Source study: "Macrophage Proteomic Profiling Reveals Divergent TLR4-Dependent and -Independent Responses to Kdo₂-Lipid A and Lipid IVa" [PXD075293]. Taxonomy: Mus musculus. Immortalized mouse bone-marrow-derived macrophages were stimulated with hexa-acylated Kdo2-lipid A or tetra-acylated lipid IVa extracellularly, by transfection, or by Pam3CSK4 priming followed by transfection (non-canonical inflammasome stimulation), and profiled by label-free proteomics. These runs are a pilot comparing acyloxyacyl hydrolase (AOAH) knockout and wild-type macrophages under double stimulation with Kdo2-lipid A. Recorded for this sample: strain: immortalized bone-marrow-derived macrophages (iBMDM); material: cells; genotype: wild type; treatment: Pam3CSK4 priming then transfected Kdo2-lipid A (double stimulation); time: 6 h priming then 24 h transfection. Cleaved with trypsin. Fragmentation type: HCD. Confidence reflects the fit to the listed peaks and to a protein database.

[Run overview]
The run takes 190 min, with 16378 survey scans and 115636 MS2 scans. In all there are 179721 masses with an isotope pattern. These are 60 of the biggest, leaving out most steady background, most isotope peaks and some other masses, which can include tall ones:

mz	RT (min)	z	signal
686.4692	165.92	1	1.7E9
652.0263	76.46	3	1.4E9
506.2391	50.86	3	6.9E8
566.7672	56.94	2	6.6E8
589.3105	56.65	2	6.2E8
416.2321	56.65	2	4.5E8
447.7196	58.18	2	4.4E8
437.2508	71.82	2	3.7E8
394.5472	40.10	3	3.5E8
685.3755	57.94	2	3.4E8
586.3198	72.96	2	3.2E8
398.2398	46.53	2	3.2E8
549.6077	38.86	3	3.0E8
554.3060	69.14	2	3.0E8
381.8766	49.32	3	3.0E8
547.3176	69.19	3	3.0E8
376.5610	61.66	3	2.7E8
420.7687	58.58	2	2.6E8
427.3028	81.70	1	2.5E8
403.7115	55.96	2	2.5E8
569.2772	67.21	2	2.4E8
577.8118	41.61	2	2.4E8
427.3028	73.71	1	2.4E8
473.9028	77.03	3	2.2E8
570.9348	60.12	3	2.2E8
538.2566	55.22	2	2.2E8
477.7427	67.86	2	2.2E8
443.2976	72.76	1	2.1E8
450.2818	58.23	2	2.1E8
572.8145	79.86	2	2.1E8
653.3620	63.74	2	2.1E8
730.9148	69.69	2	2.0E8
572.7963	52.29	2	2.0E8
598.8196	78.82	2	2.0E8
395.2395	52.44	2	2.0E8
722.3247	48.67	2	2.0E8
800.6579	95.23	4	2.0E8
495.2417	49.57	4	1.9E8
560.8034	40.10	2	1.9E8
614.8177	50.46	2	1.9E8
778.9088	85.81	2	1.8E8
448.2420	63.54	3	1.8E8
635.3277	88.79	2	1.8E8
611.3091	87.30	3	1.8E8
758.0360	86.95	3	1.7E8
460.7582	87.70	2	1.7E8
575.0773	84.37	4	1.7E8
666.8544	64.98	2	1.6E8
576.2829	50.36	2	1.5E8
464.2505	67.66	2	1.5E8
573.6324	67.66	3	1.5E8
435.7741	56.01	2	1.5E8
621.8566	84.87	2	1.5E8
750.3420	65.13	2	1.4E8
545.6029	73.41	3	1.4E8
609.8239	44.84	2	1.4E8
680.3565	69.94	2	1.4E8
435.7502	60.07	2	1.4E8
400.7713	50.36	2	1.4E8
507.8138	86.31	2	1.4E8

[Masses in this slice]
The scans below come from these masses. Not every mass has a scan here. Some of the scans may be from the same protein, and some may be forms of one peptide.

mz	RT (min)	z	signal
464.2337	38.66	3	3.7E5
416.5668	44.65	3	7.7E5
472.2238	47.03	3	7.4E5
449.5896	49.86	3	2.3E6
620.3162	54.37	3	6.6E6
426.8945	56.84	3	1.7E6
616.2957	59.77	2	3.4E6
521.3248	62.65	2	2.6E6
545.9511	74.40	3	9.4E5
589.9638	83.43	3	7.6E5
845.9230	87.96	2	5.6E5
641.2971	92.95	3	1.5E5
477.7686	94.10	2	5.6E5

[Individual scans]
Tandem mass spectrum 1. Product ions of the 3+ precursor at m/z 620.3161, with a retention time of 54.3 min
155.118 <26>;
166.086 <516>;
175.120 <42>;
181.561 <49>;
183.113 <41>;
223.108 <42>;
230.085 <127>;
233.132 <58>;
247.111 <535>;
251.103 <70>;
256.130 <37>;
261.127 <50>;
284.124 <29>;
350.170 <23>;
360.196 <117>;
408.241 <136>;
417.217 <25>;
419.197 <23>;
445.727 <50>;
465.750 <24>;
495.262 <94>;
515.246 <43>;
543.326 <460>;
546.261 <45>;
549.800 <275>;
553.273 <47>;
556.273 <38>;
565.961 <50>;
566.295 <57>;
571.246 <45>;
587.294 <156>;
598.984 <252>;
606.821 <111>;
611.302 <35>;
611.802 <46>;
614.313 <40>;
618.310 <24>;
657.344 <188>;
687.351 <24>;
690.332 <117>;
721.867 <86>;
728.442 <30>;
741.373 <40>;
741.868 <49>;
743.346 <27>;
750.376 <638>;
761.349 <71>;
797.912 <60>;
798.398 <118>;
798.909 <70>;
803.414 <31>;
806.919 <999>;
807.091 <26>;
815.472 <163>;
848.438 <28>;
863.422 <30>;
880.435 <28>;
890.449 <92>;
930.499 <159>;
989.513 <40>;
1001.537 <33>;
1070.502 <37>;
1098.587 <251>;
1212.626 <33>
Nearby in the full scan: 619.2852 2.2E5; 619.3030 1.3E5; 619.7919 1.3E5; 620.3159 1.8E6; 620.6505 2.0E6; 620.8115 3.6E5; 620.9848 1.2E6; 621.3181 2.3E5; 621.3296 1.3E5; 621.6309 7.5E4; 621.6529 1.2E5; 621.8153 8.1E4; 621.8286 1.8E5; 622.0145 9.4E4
Explained peaks:
175.120 y1 +R
543.326 y5
728.442 y6 +K[Carbamidomethyl]
815.472 y7 +S
408.241 y7 2+
930.499 y8 +D
465.750 y8 2+
1001.537 y9 +A
1098.587 y10 +P
549.800 y10 2+
1212.626 y11 +N
606.821 y11 2+
657.344 y12 2+ +T
721.867 y13 2+ +E
750.376 y14 2+ +G
806.919 y15 2+ +L
880.435 y16 2+ +M[Oxidation]
587.294 y16 3+
247.111 b2 +VM[Oxidation]
360.196 b3 +L
417.217 b4 +G
546.261 b5 +E
761.349 b7 +TN
741.373 y14-H2O 2+
741.868 y14-NH3 2+
797.912 y15-H2O 2+
798.398 y15-NH3 2+
848.438 y16-CH4SO 2+
183.113 b2-CH4SO
743.346 b7-H2O
598.984 precursor-CH4SO 3+
614.313 precursor-H2O 3+
233.132 M[Oxidation]L-CO internal
256.130 PGT internal
261.127 M[Oxidation]L internal
284.124 PAD internal
556.273 PADSK[Carbamidomethyl] internal
Possible sequences: {"VM[Oxidation]LGETNPADSK[Carbamidomethyl]PGTIR": 0.90}

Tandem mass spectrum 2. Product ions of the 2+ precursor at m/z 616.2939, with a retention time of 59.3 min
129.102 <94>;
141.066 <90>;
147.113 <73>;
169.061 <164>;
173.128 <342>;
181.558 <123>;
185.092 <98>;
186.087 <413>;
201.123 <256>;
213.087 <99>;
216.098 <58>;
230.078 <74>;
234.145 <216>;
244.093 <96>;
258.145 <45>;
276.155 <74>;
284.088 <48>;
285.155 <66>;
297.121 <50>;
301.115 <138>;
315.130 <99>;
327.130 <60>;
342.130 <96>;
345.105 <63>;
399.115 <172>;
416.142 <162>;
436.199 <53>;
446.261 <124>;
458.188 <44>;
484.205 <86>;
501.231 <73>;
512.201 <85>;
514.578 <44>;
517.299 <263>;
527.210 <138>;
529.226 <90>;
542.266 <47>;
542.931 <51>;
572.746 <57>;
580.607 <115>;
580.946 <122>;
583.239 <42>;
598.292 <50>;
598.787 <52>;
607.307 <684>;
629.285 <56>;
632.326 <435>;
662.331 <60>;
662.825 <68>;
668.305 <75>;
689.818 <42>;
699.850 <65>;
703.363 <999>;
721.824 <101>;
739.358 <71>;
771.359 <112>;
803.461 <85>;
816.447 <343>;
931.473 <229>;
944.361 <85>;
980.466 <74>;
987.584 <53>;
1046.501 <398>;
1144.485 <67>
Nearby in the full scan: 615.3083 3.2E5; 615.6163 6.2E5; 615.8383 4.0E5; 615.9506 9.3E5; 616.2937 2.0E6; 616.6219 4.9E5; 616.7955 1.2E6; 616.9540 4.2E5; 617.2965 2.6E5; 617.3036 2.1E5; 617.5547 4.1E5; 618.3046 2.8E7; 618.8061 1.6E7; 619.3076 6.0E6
Explained peaks:
147.113 y1 +K
276.155 y2 +E
446.261 y4 +GL
517.299 y5 +A
632.326 y6 +D
703.363 y7 +A
816.447 y8 +L
931.473 y9 +D
1046.501 y10 +D
186.087 b2 +AN
301.115 b3 +D
416.142 b4 +D
529.226 b5 +L
129.102 y1-H2O
258.145 y2-H2O
169.061 b2-NH3
284.088 b3-NH3
399.115 b4-NH3
512.201 b5-NH3
583.239 b6-NH3
501.231 a5
230.078 ND internal
244.093 DAG internal
315.130 ADAG internal
345.105 NDD internal
458.188 NDDL internal
Possible sequences: {"ANDDLADAGLEK": 0.99}

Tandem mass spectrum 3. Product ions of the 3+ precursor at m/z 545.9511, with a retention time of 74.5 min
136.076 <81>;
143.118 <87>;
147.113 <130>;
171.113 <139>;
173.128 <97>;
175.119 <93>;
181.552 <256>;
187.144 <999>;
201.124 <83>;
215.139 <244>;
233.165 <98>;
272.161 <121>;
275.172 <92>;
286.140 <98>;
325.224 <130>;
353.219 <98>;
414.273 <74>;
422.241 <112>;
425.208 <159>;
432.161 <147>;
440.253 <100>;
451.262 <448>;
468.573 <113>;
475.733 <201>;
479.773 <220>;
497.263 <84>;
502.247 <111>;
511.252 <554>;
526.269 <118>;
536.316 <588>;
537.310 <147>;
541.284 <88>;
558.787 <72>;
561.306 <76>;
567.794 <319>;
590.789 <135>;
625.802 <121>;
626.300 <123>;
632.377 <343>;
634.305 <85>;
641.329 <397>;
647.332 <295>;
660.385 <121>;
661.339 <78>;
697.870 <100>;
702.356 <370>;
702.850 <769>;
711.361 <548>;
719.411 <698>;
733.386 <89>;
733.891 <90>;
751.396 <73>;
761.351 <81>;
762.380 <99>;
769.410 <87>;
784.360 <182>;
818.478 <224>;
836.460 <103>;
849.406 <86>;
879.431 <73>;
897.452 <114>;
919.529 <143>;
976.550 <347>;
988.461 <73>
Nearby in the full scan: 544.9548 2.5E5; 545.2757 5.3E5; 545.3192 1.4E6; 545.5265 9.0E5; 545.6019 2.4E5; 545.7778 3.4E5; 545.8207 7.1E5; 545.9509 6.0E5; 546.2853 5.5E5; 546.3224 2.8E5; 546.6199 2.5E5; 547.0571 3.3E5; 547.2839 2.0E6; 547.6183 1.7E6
Explained peaks:
147.113 y1 +K
275.172 y2 +Q
751.396 y6
526.269 y8 2+ +YH
590.789 y9 2+ +E
647.332 y10 2+ +I
711.361 y11 2+ +Q
215.139 b2 +TL
733.386 y6-H2O
702.356 y11-H2O 2+
702.850 y11-NH3 2+
187.144 a2
136.076 imm. Y
Possible sequences: {"TLQIEYHFETVQK": 0.99}
Probably mixed in: IGTVSPLFQK/2 at m/z 545.32, with b2 171.113, b3 272.161, y3 422.241, y5 632.377, y6 719.411, y7 818.478, y8 919.529, y9 976.550

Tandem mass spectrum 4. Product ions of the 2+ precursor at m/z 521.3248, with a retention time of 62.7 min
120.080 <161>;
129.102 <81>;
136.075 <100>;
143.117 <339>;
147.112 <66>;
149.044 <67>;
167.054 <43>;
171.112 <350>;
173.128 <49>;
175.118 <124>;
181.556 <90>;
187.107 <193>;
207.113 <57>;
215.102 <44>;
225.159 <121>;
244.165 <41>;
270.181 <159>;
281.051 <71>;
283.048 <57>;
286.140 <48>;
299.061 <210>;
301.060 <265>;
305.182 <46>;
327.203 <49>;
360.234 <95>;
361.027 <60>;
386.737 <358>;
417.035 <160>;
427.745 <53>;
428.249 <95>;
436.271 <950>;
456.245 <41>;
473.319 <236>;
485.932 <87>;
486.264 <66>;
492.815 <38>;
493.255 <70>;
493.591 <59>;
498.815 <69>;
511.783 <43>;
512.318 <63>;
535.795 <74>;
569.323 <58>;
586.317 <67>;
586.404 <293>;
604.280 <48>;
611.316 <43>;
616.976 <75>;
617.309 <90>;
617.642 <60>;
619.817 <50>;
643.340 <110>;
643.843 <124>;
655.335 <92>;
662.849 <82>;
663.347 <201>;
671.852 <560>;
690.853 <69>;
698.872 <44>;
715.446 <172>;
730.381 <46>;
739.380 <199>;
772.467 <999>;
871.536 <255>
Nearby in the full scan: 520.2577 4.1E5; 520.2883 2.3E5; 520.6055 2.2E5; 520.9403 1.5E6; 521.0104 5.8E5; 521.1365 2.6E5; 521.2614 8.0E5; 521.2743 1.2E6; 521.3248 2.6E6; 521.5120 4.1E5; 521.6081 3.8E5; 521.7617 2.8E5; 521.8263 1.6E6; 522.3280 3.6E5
Explained peaks:
175.118 y1 +R
360.234 y2 +K[Carbamidomethyl]
473.319 y3 +I
586.404 y4 +I
715.446 y5 +E
772.467 y6 +G
386.737 y6 2+
871.536 y7 +V
436.271 y7 2+
492.815 y8 2+ +L
171.112 b2 +GL
270.181 b3 +V
327.203 b4 +G
456.245 b5 +E
569.323 b6 +I
143.117 a2
428.249 a5
512.318 precursor-H2O 2+
286.140 VGE internal
Possible sequences: {"GLVGEIIK[Carbamidomethyl]R": 0.90}

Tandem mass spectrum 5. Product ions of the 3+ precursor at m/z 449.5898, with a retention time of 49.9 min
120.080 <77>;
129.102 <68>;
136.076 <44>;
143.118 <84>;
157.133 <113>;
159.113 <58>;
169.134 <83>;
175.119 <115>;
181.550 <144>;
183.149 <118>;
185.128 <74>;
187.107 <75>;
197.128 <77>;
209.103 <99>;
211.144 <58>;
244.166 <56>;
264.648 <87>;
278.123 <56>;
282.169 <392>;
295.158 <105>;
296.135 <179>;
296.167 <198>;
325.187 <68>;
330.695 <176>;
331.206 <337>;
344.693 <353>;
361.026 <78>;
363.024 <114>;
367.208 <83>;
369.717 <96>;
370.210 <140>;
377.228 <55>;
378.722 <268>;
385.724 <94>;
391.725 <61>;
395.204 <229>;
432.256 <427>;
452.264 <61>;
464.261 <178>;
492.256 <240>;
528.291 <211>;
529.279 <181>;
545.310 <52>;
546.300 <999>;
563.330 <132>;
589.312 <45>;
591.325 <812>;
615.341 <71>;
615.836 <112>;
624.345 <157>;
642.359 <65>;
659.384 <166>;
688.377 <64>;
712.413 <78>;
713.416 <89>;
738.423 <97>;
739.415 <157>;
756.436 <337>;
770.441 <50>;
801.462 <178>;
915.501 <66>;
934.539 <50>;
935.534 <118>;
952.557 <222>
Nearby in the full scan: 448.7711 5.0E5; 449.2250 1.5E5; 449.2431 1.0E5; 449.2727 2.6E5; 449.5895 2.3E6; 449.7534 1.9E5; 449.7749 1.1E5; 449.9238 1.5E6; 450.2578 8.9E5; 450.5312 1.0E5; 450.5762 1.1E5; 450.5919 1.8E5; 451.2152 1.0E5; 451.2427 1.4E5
Explained peaks:
175.119 y1 +R
331.206 y3 +GV
432.256 y4 +T
546.300 y5 +N
659.384 y6 +L
756.436 y7 +P
378.722 y7 2+
952.557 y9 +PV
545.310 y10 2+ +H
624.345 y12 2+ +SA
187.107 b2 +VS
395.204 b4 +AH
492.256 b5 +P
591.325 b6 +V
296.167 b6 2+
688.377 b7 +P
344.693 b7 2+
801.462 b8 +L
915.501 b9 +N
528.291 y5-H2O
264.648 y5-H2O 2+
642.359 y6-NH3
738.423 y7-H2O
739.415 y7-NH3
369.717 y7-H2O 2+
370.210 y7-NH3 2+
934.539 y9-H2O
935.534 y9-NH3
615.341 y12-H2O 2+
615.836 y12-NH3 2+
159.113 a2
367.208 a4
464.261 a5
563.330 a6
169.134 PV-CO internal
183.149 PL-CO internal
197.128 PV internal
209.103 AH internal
211.144 PL internal
278.123 SAH-H2O internal
296.135 SAH internal
325.187 PLN internal
Possible sequences: {"VSAHPVPLNTGVR": 0.99}

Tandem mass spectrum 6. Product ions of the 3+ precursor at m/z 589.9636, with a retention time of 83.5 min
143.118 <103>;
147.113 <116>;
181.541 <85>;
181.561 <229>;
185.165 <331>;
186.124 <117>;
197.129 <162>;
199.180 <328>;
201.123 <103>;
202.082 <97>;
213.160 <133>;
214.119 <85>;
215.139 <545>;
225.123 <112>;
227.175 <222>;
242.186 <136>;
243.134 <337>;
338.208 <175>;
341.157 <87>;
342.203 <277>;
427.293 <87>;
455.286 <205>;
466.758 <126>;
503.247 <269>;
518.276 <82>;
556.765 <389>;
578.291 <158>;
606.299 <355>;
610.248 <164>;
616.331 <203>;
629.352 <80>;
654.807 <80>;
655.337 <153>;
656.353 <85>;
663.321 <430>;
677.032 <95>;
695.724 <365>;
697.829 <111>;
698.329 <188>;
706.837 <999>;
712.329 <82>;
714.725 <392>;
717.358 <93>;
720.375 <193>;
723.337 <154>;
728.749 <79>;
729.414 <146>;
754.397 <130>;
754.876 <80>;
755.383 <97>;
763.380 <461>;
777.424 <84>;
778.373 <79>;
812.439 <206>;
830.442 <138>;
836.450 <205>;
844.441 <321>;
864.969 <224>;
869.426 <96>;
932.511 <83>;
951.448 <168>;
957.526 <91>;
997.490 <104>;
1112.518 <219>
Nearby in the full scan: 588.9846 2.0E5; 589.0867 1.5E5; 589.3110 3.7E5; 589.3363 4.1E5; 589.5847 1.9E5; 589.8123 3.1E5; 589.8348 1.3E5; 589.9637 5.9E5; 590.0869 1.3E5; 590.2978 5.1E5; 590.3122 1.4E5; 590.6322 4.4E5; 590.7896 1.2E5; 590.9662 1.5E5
Explained peaks:
147.113 y1 +K
518.276 y4 +ELE
655.337 y5 +H
754.397 y6 +V
869.426 y7 +D
997.490 y8 +Q
1112.518 y9 +D
556.765 y9 2+
606.299 y10 2+ +V
663.321 y11 2+ +N
706.837 y12 2+ +S
763.380 y13 2+ +L
243.134 b2 +EL
656.353 b6
654.807 y11-NH3 2+
697.829 y12-H2O 2+
698.329 y12-NH3 2+
754.876 y13-NH3 2+
225.123 b2-H2O
338.208 b3-H2O
215.139 a2
186.124 NV-CO internal
199.180 LL-CO internal
201.123 LS internal
202.082 SN internal
214.119 NV internal
227.175 LL internal
755.383 y13-NH3 2+ 13C
Possible sequences: {"ELLSNVDQDVHELEK": 0.99}

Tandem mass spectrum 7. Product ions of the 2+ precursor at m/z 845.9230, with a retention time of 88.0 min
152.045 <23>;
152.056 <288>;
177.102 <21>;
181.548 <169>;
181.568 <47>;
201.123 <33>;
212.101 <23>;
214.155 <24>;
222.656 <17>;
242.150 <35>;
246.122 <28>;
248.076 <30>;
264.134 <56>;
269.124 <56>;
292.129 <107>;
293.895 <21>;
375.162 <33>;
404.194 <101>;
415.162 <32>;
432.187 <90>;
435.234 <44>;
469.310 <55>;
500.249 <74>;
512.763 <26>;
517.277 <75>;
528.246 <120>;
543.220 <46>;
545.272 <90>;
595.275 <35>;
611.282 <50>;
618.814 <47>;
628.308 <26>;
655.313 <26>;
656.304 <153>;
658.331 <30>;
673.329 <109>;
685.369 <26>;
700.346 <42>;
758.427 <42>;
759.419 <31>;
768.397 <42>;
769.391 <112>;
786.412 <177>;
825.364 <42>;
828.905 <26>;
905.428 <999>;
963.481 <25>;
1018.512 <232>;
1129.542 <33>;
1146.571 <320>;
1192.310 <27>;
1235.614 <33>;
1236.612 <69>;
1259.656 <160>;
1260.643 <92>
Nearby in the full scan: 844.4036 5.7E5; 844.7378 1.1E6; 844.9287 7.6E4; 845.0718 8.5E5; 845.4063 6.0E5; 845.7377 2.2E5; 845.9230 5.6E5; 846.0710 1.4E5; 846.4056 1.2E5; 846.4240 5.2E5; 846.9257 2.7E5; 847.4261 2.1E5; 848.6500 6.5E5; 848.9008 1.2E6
Explained peaks:
435.234 y3 +PYR
905.428 y7
1018.512 y8 +I
1146.571 y9 +Q
1259.656 y10 +L
269.124 b3 +GPN
432.187 b4 +Y
545.272 b5 +L
673.329 b6 +Q
786.412 b7 +I
1129.542 y9-NH3
415.162 b4-NH3
528.246 b5-NH3
655.313 b6-H2O
656.304 b6-NH3
768.397 b7-H2O
769.391 b7-NH3
404.194 a4
517.277 a5
212.101 PN internal
214.155 LQ-CO internal
242.150 LQ internal
Possible sequences: {"GPNYLQIPVNC[Carbamidomethyl]PYR": 0.99}

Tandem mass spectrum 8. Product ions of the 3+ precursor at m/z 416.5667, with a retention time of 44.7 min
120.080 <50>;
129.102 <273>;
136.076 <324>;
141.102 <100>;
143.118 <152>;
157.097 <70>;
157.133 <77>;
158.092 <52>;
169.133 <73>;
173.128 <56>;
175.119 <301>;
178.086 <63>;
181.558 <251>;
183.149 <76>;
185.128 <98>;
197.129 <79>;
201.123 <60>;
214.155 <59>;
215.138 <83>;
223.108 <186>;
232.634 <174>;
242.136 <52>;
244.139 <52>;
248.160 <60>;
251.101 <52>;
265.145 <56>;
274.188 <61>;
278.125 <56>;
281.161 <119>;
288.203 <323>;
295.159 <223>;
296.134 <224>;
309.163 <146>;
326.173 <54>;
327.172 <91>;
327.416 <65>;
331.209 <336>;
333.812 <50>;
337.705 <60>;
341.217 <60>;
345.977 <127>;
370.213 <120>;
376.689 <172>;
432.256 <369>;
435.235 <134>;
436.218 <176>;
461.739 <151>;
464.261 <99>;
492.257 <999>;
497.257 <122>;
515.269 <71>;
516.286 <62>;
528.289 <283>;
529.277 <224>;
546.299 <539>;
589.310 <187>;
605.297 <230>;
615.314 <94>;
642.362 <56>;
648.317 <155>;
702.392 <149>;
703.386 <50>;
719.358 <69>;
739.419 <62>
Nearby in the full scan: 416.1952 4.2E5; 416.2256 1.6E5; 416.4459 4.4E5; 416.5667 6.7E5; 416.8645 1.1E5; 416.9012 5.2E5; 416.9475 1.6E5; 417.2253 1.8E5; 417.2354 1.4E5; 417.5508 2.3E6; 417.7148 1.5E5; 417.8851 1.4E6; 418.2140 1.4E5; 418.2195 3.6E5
Against scan 5, the neutral mass is about 99.07 Da lighter. The peaks in common include scan 5's y1, y3, y4 and y5. Moved by the same mass, divided by the ion's charge: that scan's b4 to 296.134 (b3 here), b6 to 492.257 (b5 here), b7 to 589.310 (b6 here), b7 2+ to 295.159 (b6 2+ here), b8 to 702.392 (b7 here).
Explained peaks:
175.119 y1 +R
274.188 y2 +V
331.209 y3 +G
432.256 y4 +T
546.299 y5 +N
296.134 b3 +SAH
492.257 b5 +PV
589.310 b6 +P
295.159 b6 2+
702.392 b7 +L
158.092 y1-NH3
528.289 y5-H2O
529.277 y5-NH3
642.362 y6-NH3
278.125 b3-H2O
464.261 a5
129.102 GV-CO internal
157.097 GV internal
169.133 PV-CO internal
197.129 PV internal
Possible sequences: {"SAHPVPLNTGVR": 0.99}

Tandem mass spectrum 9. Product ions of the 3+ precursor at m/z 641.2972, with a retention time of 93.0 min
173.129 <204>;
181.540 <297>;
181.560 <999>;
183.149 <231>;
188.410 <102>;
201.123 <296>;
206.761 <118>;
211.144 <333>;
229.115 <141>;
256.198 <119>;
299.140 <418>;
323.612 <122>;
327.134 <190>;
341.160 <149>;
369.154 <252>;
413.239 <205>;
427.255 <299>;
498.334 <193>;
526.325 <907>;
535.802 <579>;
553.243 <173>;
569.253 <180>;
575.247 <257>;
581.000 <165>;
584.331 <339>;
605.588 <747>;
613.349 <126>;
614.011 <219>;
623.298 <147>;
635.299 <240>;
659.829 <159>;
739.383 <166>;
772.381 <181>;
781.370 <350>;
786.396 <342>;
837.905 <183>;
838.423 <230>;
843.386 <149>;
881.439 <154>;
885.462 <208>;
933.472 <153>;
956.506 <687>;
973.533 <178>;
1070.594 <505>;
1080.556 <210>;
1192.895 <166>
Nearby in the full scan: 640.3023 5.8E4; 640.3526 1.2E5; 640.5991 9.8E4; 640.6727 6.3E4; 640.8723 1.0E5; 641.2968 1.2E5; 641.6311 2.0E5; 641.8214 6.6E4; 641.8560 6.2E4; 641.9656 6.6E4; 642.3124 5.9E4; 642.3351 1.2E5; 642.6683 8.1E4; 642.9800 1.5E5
Explained peaks:
659.829 y11 2+
781.370 y13 2+ +DQ
837.905 y14 2+ +L
881.439 y15 2+ +S
635.299 precursor-H2O 3+
Possible sequences: {"C[Carbamidomethyl]SLDQSFAAYFKEEAR": 0.90}

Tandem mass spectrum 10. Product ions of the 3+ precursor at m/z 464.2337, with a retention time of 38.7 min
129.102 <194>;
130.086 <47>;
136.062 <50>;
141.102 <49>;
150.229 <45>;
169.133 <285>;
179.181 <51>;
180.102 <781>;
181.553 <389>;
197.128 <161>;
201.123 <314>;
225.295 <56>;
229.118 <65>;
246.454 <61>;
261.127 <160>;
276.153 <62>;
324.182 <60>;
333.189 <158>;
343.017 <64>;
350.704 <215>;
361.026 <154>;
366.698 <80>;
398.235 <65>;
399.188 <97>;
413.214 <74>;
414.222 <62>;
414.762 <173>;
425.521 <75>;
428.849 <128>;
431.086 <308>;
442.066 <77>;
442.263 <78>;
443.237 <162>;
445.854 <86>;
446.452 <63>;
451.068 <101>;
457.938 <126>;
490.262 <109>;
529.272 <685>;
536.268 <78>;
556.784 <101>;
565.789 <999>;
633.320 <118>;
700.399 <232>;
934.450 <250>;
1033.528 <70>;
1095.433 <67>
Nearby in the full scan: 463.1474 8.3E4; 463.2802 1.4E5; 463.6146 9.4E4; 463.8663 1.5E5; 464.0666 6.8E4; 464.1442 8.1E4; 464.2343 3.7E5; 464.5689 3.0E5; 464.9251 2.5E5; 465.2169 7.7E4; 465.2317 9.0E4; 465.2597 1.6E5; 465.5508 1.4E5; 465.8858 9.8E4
Explained peaks:
276.153 y2 +EK
633.320 y5 +NDK
366.698 y6 2+ +V
934.450 y8 +SD
565.789 y10 2+ +PV
261.127 b2 +LM[Oxidation]
129.102 y1-H2O
130.086 y1-NH3
556.784 y10-H2O 2+
197.128 b2-CH4SO
399.188 PVSD internal
Possible sequences: {"LM[Oxidation]PVSDVNDKEK": 0.99}

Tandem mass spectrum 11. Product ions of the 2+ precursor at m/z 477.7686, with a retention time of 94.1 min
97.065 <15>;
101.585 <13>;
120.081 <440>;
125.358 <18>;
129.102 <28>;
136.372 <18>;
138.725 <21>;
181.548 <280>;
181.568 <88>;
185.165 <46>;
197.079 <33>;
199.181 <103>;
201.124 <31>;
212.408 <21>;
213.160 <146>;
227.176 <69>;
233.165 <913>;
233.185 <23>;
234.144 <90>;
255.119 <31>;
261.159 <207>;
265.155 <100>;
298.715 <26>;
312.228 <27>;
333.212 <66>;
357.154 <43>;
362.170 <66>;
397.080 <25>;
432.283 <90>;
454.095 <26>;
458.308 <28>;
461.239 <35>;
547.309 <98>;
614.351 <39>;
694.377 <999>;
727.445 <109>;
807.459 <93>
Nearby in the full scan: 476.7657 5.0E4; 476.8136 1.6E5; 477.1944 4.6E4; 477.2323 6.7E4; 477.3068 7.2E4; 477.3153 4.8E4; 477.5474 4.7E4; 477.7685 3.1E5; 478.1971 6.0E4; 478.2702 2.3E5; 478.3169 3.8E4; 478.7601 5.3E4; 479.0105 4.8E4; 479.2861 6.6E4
Explained peaks:
234.144 y2 +SK
333.212 y3 +V
432.283 y4 +V
547.309 y5 +D
694.377 y6 +F
807.459 y7 +L
261.159 b2 +FL
129.102 y1-H2O
265.155 y5-H2O 2+
233.165 a2
362.170 FDV internal
461.239 FDVV internal
120.081 imm. F
Possible sequences: {"FLFDVVSK": 0.99}

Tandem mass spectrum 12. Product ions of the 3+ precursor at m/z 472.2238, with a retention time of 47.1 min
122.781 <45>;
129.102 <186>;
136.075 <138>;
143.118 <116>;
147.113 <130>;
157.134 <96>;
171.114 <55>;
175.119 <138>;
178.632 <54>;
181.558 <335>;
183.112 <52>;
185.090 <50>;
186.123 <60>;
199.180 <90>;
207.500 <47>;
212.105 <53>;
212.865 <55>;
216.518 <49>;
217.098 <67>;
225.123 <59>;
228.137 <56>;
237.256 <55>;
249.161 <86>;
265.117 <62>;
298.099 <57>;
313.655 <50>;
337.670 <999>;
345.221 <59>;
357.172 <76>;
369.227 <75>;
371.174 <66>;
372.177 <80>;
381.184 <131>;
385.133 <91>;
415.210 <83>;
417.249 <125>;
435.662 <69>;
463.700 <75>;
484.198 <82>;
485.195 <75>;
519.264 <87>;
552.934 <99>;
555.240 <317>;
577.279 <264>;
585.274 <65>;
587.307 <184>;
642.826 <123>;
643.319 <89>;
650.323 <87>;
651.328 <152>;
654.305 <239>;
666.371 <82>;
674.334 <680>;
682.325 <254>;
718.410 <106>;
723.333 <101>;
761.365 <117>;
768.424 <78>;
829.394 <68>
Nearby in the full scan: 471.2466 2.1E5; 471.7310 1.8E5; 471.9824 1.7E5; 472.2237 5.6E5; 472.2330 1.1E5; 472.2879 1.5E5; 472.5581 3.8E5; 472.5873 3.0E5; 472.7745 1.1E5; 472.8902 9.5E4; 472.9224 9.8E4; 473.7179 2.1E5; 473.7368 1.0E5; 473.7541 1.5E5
Explained peaks:
175.119 y1 +R
417.249 y3 +IE
577.279 y4 +C[Carbamidomethyl]
674.334 y5 +P
337.670 y5 2+
761.365 y6 +S
381.184 y6 2+
298.099 b2 +C[Carbamidomethyl]H
385.133 b3 +S
484.198 b4 +V
555.240 b5 +A
654.305 b6 +V
371.174 b7 2+ +S
372.177 y6-H2O 2+
723.333 b7-H2O
143.118 VA-CO internal
171.114 VA internal
Possible sequences: {"C[Carbamidomethyl]HSVAVSPC[Carbamidomethyl]IER": 0.99}

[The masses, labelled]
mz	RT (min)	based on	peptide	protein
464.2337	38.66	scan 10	LM[Oxidation]PVSDVNDKEK	Ppat
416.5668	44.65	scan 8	SAHPVPLNTGVR	Nmi
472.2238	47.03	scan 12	C[Carbamidomethyl]HSVAVSPC[Carbamidomethyl]IER	Nmi
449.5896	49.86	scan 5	VSAHPVPLNTGVR	Nmi
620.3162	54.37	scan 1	VM[Oxidation]LGETNPADSK[Carbamidomethyl]PGTIR	Nme2 (or a close relative)
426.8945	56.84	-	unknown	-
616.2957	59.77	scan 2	ANDDLADAGLEK	Rragc (or a close relative)
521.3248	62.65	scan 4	GLVGEIIK[Carbamidomethyl]R	Nme2 (or a close relative)
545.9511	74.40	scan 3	TLQIEYHFETVQK	Cpne1
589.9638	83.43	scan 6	ELLSNVDQDVHELEK	Arhgef2
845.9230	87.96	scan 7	GPNYLQIPVNC[Carbamidomethyl]PYR	Cat
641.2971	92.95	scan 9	C[Carbamidomethyl]SLDQSFAAYFKEEAR	Nmi
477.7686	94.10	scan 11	FLFDVVSK	Rragc (or a close relative)

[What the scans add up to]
- Scans 1 and 4: 2 peptides of Nucleoside diphosphate kinase B (Nme2, Q01768). These scans cover residues 19-27 and 89-105 of its 152 residues. Each could also come from a close relative.
- Scans 2 and 11: 2 peptides of Ras-related GTP-binding protein C (Rragc, Q99K70). These scans cover residues 198-209 and 259-266 of its 398 residues. Each could also come from a close relative.
- Scans 5, 8, 9 and 12: 4 peptides of N-myc-interactor (Nmi, O35309). These scans cover residues 136-148, 231-242 and 296-311 of its 314 residues.